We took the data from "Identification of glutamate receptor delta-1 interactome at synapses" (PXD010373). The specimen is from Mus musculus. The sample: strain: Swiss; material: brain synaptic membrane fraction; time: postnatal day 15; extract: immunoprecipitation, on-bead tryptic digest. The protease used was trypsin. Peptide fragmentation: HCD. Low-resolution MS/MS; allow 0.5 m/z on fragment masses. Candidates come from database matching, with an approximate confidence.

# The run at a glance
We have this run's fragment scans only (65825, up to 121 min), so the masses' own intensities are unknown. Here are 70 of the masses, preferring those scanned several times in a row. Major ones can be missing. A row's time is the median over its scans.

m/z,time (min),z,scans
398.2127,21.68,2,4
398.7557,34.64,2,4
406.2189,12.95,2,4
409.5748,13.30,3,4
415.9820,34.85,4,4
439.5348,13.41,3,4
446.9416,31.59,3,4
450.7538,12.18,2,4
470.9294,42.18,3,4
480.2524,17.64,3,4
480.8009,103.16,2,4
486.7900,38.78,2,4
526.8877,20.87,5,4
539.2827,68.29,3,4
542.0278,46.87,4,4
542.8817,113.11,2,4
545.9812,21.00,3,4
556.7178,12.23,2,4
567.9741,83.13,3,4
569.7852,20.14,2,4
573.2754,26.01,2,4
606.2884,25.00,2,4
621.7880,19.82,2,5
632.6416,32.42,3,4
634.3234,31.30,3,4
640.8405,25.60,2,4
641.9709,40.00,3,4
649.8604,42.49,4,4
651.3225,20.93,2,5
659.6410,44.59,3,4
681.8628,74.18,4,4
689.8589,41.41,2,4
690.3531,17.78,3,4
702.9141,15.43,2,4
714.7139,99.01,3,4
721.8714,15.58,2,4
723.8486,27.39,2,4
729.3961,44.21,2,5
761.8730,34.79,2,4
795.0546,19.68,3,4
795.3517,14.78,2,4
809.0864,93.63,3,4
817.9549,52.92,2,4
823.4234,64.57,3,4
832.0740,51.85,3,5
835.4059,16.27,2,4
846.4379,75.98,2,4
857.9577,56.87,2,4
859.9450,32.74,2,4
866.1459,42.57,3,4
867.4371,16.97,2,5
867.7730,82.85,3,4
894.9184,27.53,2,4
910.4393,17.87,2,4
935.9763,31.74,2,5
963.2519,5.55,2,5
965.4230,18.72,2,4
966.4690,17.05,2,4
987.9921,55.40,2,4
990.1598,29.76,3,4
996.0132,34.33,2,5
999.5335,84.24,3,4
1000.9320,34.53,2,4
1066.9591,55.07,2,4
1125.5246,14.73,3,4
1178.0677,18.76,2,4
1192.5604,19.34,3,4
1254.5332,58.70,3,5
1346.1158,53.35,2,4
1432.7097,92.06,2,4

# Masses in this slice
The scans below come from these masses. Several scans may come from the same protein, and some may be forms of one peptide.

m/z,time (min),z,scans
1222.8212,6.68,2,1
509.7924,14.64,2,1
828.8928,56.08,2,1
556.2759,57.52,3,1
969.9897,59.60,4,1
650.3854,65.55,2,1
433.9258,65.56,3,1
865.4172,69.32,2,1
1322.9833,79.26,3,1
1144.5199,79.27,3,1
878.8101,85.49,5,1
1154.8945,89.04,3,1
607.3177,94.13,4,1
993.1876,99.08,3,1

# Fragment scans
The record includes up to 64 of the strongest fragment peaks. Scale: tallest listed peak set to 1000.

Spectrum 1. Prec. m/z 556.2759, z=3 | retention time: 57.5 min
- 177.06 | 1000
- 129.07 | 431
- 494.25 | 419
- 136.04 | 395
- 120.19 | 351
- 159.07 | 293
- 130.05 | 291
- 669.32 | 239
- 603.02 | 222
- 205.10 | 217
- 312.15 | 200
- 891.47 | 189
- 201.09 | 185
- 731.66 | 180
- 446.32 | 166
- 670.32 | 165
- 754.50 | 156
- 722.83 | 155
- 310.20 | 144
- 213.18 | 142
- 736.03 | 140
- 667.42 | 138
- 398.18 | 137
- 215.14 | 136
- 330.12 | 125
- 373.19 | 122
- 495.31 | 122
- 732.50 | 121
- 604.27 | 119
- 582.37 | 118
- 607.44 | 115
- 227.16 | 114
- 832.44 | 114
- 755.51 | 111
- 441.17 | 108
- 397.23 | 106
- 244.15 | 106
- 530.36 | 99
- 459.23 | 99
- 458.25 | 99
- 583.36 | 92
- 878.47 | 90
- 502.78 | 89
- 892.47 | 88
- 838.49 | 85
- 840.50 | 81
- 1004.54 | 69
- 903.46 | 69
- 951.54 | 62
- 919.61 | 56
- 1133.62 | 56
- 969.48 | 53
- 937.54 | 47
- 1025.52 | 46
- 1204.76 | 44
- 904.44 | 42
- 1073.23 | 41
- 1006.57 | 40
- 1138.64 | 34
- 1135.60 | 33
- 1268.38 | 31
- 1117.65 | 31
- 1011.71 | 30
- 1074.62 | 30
Suggested sequence: GFEEAEIHFLPSYK
How sure: almost certain, 99%
Identified fragments: 310.20 (y2), 397.23 (y3), 494.25 (y4), 607.44 (y5), 754.50 (y6), 891.47 (y7), 446.32 (y7²⁺), 1004.54 (y8), 502.78 (y8²⁺), 1133.62 (y9), 1204.76 (y10), 603.02 (y10²⁺), 667.42 (y11²⁺), 205.10 (b2), 129.07 (y1-H2O), 722.83 (y12-H2O²⁺), 177.06 (a2), 120.19 (imm(F)), 136.04 (imm(Y)), 495.31 (y4 13C), 892.47 (y7 13C)

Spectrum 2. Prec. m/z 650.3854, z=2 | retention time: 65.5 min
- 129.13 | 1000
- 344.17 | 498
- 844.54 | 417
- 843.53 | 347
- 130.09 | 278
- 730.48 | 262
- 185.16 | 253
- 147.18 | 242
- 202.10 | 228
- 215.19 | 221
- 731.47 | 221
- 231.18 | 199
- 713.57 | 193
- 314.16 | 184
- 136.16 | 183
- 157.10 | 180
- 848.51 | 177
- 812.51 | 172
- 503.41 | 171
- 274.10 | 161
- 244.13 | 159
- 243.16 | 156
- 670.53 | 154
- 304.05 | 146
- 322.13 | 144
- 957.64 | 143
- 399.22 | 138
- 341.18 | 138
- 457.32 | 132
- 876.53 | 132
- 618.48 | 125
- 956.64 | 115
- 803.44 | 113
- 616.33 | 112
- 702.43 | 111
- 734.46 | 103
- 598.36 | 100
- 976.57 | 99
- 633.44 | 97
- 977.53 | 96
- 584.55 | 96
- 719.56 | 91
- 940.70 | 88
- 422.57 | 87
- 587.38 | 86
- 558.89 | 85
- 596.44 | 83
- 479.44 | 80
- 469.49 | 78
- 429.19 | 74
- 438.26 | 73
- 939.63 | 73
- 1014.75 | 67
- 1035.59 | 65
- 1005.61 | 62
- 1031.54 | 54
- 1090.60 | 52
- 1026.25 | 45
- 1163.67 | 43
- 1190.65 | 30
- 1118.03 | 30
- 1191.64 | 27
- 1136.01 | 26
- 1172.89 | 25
Suggested sequence: DDLILNIISRK
How sure: almost certain, 99%
Identified fragments: 147.18 (y1), 503.41 (y4), 616.33 (y5), 730.48 (y6), 843.53 (y7), 422.57 (y7²⁺), 956.64 (y8), 231.18 (b2), 344.17 (b3), 457.32 (b4), 129.13 (y1-H2O), 939.63 (y8-NH3), 429.19 (a4)

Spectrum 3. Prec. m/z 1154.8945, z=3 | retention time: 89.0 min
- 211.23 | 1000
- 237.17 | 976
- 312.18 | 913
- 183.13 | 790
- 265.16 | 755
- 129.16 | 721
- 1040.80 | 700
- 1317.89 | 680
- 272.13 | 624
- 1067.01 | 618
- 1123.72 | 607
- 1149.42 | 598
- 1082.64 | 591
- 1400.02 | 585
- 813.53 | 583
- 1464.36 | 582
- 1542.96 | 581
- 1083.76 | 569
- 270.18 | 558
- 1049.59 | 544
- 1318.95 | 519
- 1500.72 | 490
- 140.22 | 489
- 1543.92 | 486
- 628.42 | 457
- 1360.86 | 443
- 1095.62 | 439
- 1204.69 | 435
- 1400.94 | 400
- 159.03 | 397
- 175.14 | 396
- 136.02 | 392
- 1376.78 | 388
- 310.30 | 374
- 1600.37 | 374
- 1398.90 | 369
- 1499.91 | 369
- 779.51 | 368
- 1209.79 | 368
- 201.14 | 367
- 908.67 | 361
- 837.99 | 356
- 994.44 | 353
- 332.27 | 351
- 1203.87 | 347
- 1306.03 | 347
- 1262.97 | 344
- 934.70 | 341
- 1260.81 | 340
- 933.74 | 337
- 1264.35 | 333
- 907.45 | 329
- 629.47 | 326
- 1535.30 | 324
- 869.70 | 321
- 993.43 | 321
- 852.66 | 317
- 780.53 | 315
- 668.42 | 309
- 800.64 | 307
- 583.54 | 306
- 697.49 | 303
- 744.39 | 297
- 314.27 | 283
Suggested sequence: TYLSAEYNLETSRHEGLDIIENAVDN(deam)LEPR
How sure: about even, 55%
Close rivals: TYLSAEYN(deam)LETSRHEGLDIIENAVDNLEPR (less likely, 15%); TYLSAEYNLETSRHEGLDIIEN(deam)AVDNLEPR (less likely, 10%); something else (less likely, 20%)
Positional isomers that this scan does not fully resolve.
Identified fragments (top candidate): 175.14 (y1), 272.13 (y2), 744.39 (y6), 1204.69 (y21²⁺), 1400.02 (y24²⁺), 933.74 (y24³⁺), 1464.36 (y25²⁺), 1499.91 (y26²⁺), 1067.01 (y28³⁺), 265.16 (b2), 1040.80 (b18²⁺), 907.45 (b24³⁺), 237.17 (a2), 136.02 (imm(Y))

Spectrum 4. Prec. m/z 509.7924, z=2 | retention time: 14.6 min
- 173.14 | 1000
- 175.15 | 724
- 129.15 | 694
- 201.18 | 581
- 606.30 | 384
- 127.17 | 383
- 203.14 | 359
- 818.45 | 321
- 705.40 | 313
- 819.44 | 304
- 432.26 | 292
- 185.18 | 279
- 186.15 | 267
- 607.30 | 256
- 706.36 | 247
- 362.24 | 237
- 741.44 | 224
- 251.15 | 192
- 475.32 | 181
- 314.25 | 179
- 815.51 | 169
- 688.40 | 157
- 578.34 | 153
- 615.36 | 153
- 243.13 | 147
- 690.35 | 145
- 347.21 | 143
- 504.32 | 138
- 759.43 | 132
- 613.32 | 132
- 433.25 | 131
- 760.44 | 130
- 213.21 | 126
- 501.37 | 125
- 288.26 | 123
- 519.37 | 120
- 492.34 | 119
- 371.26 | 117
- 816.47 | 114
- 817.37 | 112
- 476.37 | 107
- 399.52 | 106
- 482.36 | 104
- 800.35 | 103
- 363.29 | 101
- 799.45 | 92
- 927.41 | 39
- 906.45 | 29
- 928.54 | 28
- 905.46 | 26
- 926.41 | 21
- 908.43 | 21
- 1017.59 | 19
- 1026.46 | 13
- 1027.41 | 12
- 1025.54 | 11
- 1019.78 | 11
Suggested sequence: SLLVSSPSTK
How sure: highly likely, 90%
Identified fragments: 432.26 (y4), 519.37 (y5), 606.30 (y6), 705.40 (y7), 818.45 (y8), 201.18 (b2), 314.25 (b3), 129.15 (y1-H2O), 688.40 (y7-NH3), 482.36 (b5-H2O), 173.14 (a2)

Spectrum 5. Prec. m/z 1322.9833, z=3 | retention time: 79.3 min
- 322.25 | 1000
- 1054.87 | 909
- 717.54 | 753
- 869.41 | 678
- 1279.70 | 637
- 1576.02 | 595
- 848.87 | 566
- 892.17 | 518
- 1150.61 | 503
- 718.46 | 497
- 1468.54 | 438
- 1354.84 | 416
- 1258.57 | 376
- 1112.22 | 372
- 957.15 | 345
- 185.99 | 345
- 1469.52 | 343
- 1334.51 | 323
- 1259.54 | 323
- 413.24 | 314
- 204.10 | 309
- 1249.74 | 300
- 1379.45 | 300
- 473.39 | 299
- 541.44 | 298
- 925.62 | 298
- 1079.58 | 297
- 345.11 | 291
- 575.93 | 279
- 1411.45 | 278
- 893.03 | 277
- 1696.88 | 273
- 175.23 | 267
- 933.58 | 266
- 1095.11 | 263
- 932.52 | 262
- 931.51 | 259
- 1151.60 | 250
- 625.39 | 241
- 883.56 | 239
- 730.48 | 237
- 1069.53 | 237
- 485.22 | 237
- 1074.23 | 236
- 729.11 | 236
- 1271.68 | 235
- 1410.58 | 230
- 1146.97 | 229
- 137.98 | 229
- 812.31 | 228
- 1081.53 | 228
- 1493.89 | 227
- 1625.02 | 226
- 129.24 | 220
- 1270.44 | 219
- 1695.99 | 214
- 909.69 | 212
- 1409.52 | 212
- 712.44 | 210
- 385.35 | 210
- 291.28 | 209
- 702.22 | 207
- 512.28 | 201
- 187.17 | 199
Suggested sequence: SSIGQNMVTIVQSN(deam)GNLDPVESPEGYVAFSKPTEVSGK
How sure: less likely, 30%
Close rivals: SSIGQNMVTIVQ(deam)SNGNLDPVESPEGYVAFSKPTEVSGK (less likely, 10%); SSIGQNMVTIVQSNGN(deam)LDPVESPEGYVAFSKPTEVSGK (less likely, 10%); something else (about even, 50%)
Positional isomers that this scan does not fully resolve.
Identified fragments (top candidate): 204.10 (y2), 291.28 (y3), 717.54 (y7), 932.52 (y9), 1079.58 (y10), 1150.61 (y11), 575.93 (y11²⁺), 1249.74 (y12), 625.39 (y12²⁺), 1695.99 (y16), 892.17 (y17²⁺), 1054.87 (y20²⁺), 1112.22 (y21²⁺), 1468.54 (y28²⁺), 1576.02 (y30²⁺), 175.23 (b2), 345.11 (b4), 473.39 (b5), 1258.57 (b12), 1409.52 (b27²⁺), 129.24 (y1-H2O), 1151.60 (y11 13C), 1259.54 (b12 13C), 1696.88 (y16 13C)

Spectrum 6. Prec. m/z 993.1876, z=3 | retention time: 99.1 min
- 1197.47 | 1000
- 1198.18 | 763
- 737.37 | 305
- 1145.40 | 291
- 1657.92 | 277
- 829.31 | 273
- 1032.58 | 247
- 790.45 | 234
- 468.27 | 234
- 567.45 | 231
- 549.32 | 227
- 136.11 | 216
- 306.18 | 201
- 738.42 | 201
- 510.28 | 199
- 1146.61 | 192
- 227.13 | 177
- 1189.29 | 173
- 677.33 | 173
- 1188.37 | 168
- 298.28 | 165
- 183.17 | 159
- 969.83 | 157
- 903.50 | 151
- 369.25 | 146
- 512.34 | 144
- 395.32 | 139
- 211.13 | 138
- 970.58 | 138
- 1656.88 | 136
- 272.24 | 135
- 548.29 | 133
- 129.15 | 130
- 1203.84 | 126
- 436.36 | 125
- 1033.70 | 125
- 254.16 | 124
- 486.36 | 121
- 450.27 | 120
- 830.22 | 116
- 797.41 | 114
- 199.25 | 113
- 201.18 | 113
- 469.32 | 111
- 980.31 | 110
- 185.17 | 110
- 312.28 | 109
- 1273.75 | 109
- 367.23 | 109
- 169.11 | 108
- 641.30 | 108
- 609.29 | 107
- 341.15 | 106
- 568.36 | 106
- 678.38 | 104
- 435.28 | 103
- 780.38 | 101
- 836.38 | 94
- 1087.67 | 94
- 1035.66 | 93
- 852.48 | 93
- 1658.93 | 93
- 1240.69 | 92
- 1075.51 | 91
Suggested sequence: VATLTVPPAEDVQPSAQQLELLELEMR
How sure: almost certain, 99%
Identified fragments: 306.18 (y2), 435.28 (y3), 548.29 (y4), 677.33 (y5), 790.45 (y6), 903.50 (y7), 1032.58 (y8), 1273.75 (y10), 737.37 (y12²⁺), 1656.88 (y14), 829.31 (y14²⁺), 1197.47 (y21²⁺), 272.24 (b3), 486.36 (b5), 254.16 (b3-H2O), 367.23 (b4-H2O), 468.27 (b5-H2O), 567.45 (b6-H2O), 568.36 (b6-H2O 13C), 1033.70 (y8 13C)

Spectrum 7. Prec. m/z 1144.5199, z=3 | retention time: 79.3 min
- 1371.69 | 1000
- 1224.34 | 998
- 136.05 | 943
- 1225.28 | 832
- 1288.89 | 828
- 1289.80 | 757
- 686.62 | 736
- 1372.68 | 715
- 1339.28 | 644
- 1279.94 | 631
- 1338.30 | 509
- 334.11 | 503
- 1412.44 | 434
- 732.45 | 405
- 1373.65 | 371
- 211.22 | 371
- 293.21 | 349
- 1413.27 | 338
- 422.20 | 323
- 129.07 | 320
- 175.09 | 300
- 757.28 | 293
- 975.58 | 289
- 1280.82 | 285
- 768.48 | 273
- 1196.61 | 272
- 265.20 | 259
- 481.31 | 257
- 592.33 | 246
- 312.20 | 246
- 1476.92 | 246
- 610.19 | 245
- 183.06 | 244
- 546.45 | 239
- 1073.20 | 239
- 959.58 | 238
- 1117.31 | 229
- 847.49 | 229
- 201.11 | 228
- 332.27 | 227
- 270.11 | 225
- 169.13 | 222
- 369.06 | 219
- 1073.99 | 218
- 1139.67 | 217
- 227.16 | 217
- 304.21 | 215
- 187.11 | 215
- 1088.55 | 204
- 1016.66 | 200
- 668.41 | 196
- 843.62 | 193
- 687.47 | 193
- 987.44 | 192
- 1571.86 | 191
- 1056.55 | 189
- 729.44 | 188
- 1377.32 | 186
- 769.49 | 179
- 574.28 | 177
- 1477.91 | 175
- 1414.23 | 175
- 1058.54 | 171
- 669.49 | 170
Suggested sequence: STYEEFVEGTGSLDEDTSLPEGLQDWNKER
How sure: almost certain, 99%
Identified fragments: 175.09 (y1), 304.21 (y2), 546.45 (y4), 732.45 (y5), 847.49 (y6), 975.58 (y7), 1088.55 (y8), 1371.69 (y11), 686.62 (y11²⁺), 1571.86 (y13), 1016.66 (y17²⁺), 1073.20 (y18²⁺), 1224.34 (y22²⁺), 1288.89 (y23²⁺), 1338.30 (y24²⁺), 481.31 (b4), 610.19 (b5), 757.28 (b6), 334.11 (b3-H2O), 592.33 (b5-H2O), 136.05 (imm(Y)), 1372.68 (y11 13C)

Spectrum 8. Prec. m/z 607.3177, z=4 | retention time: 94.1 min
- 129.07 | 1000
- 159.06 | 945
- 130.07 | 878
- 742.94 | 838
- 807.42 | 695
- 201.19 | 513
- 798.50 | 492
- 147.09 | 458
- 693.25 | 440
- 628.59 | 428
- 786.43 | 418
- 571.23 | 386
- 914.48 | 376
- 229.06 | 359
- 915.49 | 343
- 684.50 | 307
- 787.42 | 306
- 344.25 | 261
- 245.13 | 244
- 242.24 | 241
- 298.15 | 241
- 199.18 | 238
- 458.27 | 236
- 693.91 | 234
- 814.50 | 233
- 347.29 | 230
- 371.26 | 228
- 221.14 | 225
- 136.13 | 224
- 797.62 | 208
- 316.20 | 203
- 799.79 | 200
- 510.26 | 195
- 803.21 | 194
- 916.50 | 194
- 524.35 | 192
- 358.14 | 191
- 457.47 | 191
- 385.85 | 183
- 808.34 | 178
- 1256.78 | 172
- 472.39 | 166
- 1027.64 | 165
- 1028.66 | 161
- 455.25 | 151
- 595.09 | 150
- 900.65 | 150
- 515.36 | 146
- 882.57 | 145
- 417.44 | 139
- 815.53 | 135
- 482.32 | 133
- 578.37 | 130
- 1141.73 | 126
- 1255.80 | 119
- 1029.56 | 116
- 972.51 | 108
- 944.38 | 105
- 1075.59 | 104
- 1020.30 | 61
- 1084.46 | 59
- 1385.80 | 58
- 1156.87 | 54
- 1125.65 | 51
Suggested sequence: LKEEQWEVEDLIKEFYSLK
How sure: almost certain, 99%
Identified fragments: 147.09 (y1), 347.29 (y3), 510.26 (y4), 786.43 (y6), 914.48 (y7), 1027.64 (y8), 571.23 (y9²⁺), 1255.80 (y10), 628.59 (y10²⁺), 693.25 (y11²⁺), 807.42 (y13²⁺), 1156.87 (y18²⁺), 242.24 (b2), 371.26 (b3), 814.50 (b6), 129.07 (y1-H2O), 482.32 (b4-H2O), 472.39 (b7²⁺ or a4), 136.13 (imm(Y)), 159.06 (imm(W)), 815.53 (b6 13C)

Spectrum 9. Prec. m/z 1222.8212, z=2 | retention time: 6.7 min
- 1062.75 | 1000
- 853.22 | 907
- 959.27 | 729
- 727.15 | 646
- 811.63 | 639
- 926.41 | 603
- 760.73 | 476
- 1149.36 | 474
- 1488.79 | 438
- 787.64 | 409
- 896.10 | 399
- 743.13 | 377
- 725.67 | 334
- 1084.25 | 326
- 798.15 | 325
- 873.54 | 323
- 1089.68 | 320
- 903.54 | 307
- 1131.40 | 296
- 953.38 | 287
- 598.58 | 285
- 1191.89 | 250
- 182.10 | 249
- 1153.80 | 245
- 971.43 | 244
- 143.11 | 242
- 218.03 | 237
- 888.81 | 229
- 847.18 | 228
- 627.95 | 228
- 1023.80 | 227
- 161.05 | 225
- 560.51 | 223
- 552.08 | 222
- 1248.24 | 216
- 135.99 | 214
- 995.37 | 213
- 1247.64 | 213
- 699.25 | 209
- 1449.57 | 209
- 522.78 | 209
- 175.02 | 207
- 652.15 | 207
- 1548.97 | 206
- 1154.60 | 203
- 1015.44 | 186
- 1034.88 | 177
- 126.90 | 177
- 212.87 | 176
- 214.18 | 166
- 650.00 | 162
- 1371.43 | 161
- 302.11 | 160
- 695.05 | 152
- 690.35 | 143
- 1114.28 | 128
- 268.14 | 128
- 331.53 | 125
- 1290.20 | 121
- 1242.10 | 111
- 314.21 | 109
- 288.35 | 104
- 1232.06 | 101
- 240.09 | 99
Suggested sequence: none found

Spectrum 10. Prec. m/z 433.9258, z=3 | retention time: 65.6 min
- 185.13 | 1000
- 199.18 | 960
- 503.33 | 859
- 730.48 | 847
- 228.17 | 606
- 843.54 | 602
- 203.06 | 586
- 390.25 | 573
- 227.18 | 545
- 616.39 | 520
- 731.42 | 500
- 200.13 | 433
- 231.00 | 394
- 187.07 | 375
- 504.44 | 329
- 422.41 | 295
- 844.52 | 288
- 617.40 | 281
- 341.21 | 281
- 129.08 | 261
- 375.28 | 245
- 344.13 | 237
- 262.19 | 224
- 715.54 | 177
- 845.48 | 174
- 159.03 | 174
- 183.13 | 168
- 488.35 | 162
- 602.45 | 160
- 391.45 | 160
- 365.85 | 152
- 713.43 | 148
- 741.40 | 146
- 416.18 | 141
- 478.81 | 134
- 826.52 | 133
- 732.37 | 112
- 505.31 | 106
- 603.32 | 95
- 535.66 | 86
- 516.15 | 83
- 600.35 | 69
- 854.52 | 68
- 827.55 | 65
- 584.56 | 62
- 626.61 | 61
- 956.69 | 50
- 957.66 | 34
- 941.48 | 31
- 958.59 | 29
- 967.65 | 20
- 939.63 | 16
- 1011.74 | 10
Same neutral mass as scan 2, in a different charge state and at about the same time. Shared peaks include that scan's b2, b3, y4, y5, y6, y7, y7²⁺ and y8.
Suggested sequence: DDLILNIISRK
How sure: almost certain, 99%
Identified fragments: 390.25 (y3), 503.33 (y4), 616.39 (y5), 730.48 (y6), 365.85 (y6²⁺), 843.54 (y7), 422.41 (y7²⁺), 956.69 (y8), 478.81 (y8²⁺), 535.66 (y9²⁺), 231.00 (b2), 344.13 (b3), 129.08 (y1-H2O), 713.43 (y6-NH3), 826.52 (y7-NH3), 203.06 (a2), 504.44 (y4 13C), 617.40 (y5 13C), 731.42 (y6 13C), 827.55 (y7-NH3 13C), 844.52 (y7 13C), 957.66 (y8 13C)

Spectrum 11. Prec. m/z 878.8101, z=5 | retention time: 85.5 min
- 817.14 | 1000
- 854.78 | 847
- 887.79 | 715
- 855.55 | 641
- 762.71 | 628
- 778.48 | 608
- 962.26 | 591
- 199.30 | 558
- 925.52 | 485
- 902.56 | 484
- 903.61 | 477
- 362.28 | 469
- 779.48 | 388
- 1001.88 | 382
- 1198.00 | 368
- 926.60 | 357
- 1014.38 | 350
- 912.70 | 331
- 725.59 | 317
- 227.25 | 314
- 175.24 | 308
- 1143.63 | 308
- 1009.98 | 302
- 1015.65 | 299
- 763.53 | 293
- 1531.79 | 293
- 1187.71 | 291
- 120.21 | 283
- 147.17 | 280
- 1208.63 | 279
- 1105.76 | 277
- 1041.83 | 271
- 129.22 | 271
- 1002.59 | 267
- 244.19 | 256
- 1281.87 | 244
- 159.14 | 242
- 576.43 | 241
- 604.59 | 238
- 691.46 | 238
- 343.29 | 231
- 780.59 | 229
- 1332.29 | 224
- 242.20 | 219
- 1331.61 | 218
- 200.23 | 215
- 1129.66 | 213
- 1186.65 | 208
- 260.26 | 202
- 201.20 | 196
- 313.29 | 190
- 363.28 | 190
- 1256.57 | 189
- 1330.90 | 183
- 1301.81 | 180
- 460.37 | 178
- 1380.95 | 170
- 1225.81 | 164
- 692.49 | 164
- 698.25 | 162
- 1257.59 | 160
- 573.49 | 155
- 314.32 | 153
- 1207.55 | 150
Suggested sequence: ASEDWWEGRHNGIDGLVPHQYIVVQDMDDTFSDTLSQK as its M+1 isotope
How sure: more likely than not, 80%
Close rivals: ASEDWWEGRHN(deam)GIDGLVPHQYIVVQDMDDTFSDTLSQK (less likely, 10%); something else (less likely, 10%)
Identified fragments (top candidate): 147.17 (y1), 362.28 (y3), 576.43 (y5), 691.46 (y6), 778.48 (y7), 925.52 (y8), 1256.57 (y11), 912.70 (b16²⁺), 962.26 (b17²⁺), 762.71 (b20³⁺), 854.78 (b22³⁺), 1330.90 (b23²⁺), 887.79 (b23³⁺), 1001.88 (b26³⁺), 260.26 (a3), 120.21 (imm(F)), 779.48 (y7 13C), 926.60 (y8 13C), 1257.59 (y11 13C)

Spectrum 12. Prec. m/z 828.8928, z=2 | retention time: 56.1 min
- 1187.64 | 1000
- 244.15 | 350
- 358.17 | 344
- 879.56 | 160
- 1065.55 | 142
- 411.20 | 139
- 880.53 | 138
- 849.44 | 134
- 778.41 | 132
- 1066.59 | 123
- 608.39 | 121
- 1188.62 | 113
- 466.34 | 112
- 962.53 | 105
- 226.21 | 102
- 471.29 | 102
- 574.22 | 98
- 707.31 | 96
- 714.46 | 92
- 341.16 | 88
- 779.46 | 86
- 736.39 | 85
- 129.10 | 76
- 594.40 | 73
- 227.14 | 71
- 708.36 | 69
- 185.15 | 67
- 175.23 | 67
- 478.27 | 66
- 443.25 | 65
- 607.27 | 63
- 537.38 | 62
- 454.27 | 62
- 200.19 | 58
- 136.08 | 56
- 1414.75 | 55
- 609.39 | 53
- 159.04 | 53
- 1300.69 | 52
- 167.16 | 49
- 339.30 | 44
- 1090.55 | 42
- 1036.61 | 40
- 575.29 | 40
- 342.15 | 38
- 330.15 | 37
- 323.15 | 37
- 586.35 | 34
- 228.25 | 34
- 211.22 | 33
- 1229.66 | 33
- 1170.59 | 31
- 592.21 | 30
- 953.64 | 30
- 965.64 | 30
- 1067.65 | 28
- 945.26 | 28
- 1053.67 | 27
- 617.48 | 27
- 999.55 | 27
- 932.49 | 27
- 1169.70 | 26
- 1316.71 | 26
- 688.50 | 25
Suggested sequence: (ac)-SDPSYWTAVAAPGHR
How sure: almost certain, 99%
Identified fragments: 175.23 (y1), 466.34 (y4), 537.38 (y5), 608.39 (y6), 707.31 (y7), 879.56 (y9), 1065.55 (y10), 592.21 (b5), 411.20 (b4-H2O), 574.22 (b5-H2O), 932.49 (b8-H2O), 778.41 (b6 or y8), 136.08 (imm(Y)), 159.04 (imm(W)), 575.29 (b5-H2O 13C), 609.39 (y6 13C)

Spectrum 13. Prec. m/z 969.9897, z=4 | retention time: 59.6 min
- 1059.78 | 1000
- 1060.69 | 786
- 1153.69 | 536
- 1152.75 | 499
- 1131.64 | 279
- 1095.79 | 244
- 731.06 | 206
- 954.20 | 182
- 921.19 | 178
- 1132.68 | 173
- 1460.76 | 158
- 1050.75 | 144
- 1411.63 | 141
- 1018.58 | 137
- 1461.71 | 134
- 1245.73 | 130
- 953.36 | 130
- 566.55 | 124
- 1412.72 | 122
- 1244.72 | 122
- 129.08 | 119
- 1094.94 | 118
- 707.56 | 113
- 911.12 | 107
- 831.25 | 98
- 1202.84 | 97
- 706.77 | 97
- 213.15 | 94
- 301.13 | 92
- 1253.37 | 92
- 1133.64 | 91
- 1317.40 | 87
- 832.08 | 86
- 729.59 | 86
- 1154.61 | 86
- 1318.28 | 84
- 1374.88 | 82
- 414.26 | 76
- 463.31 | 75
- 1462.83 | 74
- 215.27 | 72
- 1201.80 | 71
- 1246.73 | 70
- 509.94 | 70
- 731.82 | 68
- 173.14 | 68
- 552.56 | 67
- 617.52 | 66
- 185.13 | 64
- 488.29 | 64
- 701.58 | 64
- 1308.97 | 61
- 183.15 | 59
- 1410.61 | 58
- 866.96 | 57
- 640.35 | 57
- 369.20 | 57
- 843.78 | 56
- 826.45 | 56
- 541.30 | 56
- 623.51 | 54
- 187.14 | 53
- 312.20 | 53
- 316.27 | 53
Suggested sequence: KVFIEETGNLIETVDAPDSSATVPESDRATAAVGTGTK
How sure: highly likely, 90%
Identified fragments: 463.31 (y5), 1460.76 (y15), 731.06 (y15²⁺), 831.25 (y17²⁺), 953.36 (y20²⁺), 1059.78 (y22²⁺), 706.77 (y22³⁺), 1094.94 (y23²⁺), 1152.75 (y24²⁺), 1317.40 (y27²⁺), 488.29 (b4), 617.52 (b5), 1018.58 (b9), 509.94 (b9²⁺), 1131.64 (b10), 566.55 (b10²⁺), 1244.72 (b11), 129.08 (y1-H2O), 1050.75 (y22-H2O²⁺), 1132.68 (b10 13C), 1461.71 (y15 13C)

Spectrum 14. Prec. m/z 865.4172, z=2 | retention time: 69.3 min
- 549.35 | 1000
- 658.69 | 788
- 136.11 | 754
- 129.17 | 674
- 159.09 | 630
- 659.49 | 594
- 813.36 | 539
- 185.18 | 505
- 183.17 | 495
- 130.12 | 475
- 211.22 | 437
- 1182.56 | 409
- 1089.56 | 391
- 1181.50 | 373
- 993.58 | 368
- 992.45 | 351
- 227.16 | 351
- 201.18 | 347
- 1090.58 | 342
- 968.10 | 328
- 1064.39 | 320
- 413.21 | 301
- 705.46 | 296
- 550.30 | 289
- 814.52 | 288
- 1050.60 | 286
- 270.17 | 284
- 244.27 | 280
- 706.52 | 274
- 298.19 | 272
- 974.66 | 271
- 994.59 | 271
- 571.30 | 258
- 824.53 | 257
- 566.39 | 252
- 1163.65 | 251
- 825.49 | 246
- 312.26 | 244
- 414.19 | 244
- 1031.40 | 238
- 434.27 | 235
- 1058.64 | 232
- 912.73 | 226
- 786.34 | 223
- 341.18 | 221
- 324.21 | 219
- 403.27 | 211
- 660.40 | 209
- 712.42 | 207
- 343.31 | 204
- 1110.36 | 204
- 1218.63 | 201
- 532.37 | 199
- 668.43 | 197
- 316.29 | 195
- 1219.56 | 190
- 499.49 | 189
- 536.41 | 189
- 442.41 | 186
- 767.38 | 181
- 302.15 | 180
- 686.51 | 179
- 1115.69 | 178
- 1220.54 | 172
Suggested sequence: unidentified

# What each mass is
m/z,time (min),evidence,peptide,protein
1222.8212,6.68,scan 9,unlabelled,-
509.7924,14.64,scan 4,SLLVSSPSTK,-
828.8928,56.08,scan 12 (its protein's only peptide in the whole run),(ac)-SDPSYWTAVAAPGHR,Mast3 (rests on one peptide)
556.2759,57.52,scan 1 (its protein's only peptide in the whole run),GFEEAEIHFLPSYK,Inpp5e (rests on one peptide)
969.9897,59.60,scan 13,KVFIEETGNLIETVDAPDSSATVPESDRATAAVGTGTK,Rpap3
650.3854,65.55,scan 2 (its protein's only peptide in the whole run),DDLILNIISRK,Tmem126a (rests on one peptide)
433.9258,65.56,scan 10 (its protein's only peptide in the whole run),DDLILNIISRK,Tmem126a (rests on one peptide)
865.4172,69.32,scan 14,unlabelled,-
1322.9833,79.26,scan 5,SSIGQNMVTIVQSN(deam)GNLDPVESPEGYVAFSKPTEVSGK (only a guess),"Tfrc, if the peptide is right"
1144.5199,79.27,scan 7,STYEEFVEGTGSLDEDTSLPEGLQDWNKER,Afg3l2
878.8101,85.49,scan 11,ASEDWWEGRHNGIDGLVPHQYIVVQDMDDTFSDTLSQK as its M+1 isotope (modification uncertain),Srgap1
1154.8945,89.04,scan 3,TYLSAEYNLETSRHEGLDIIENAVDN(deam)LEPR (uncertain),"Srgap1, if the peptide is right"
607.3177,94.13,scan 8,LKEEQWEVEDLIKEFYSLK,Edem2
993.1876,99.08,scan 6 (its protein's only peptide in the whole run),VATLTVPPAEDVQPSAQQLELLELEMR,Caap1 (rests on one peptide)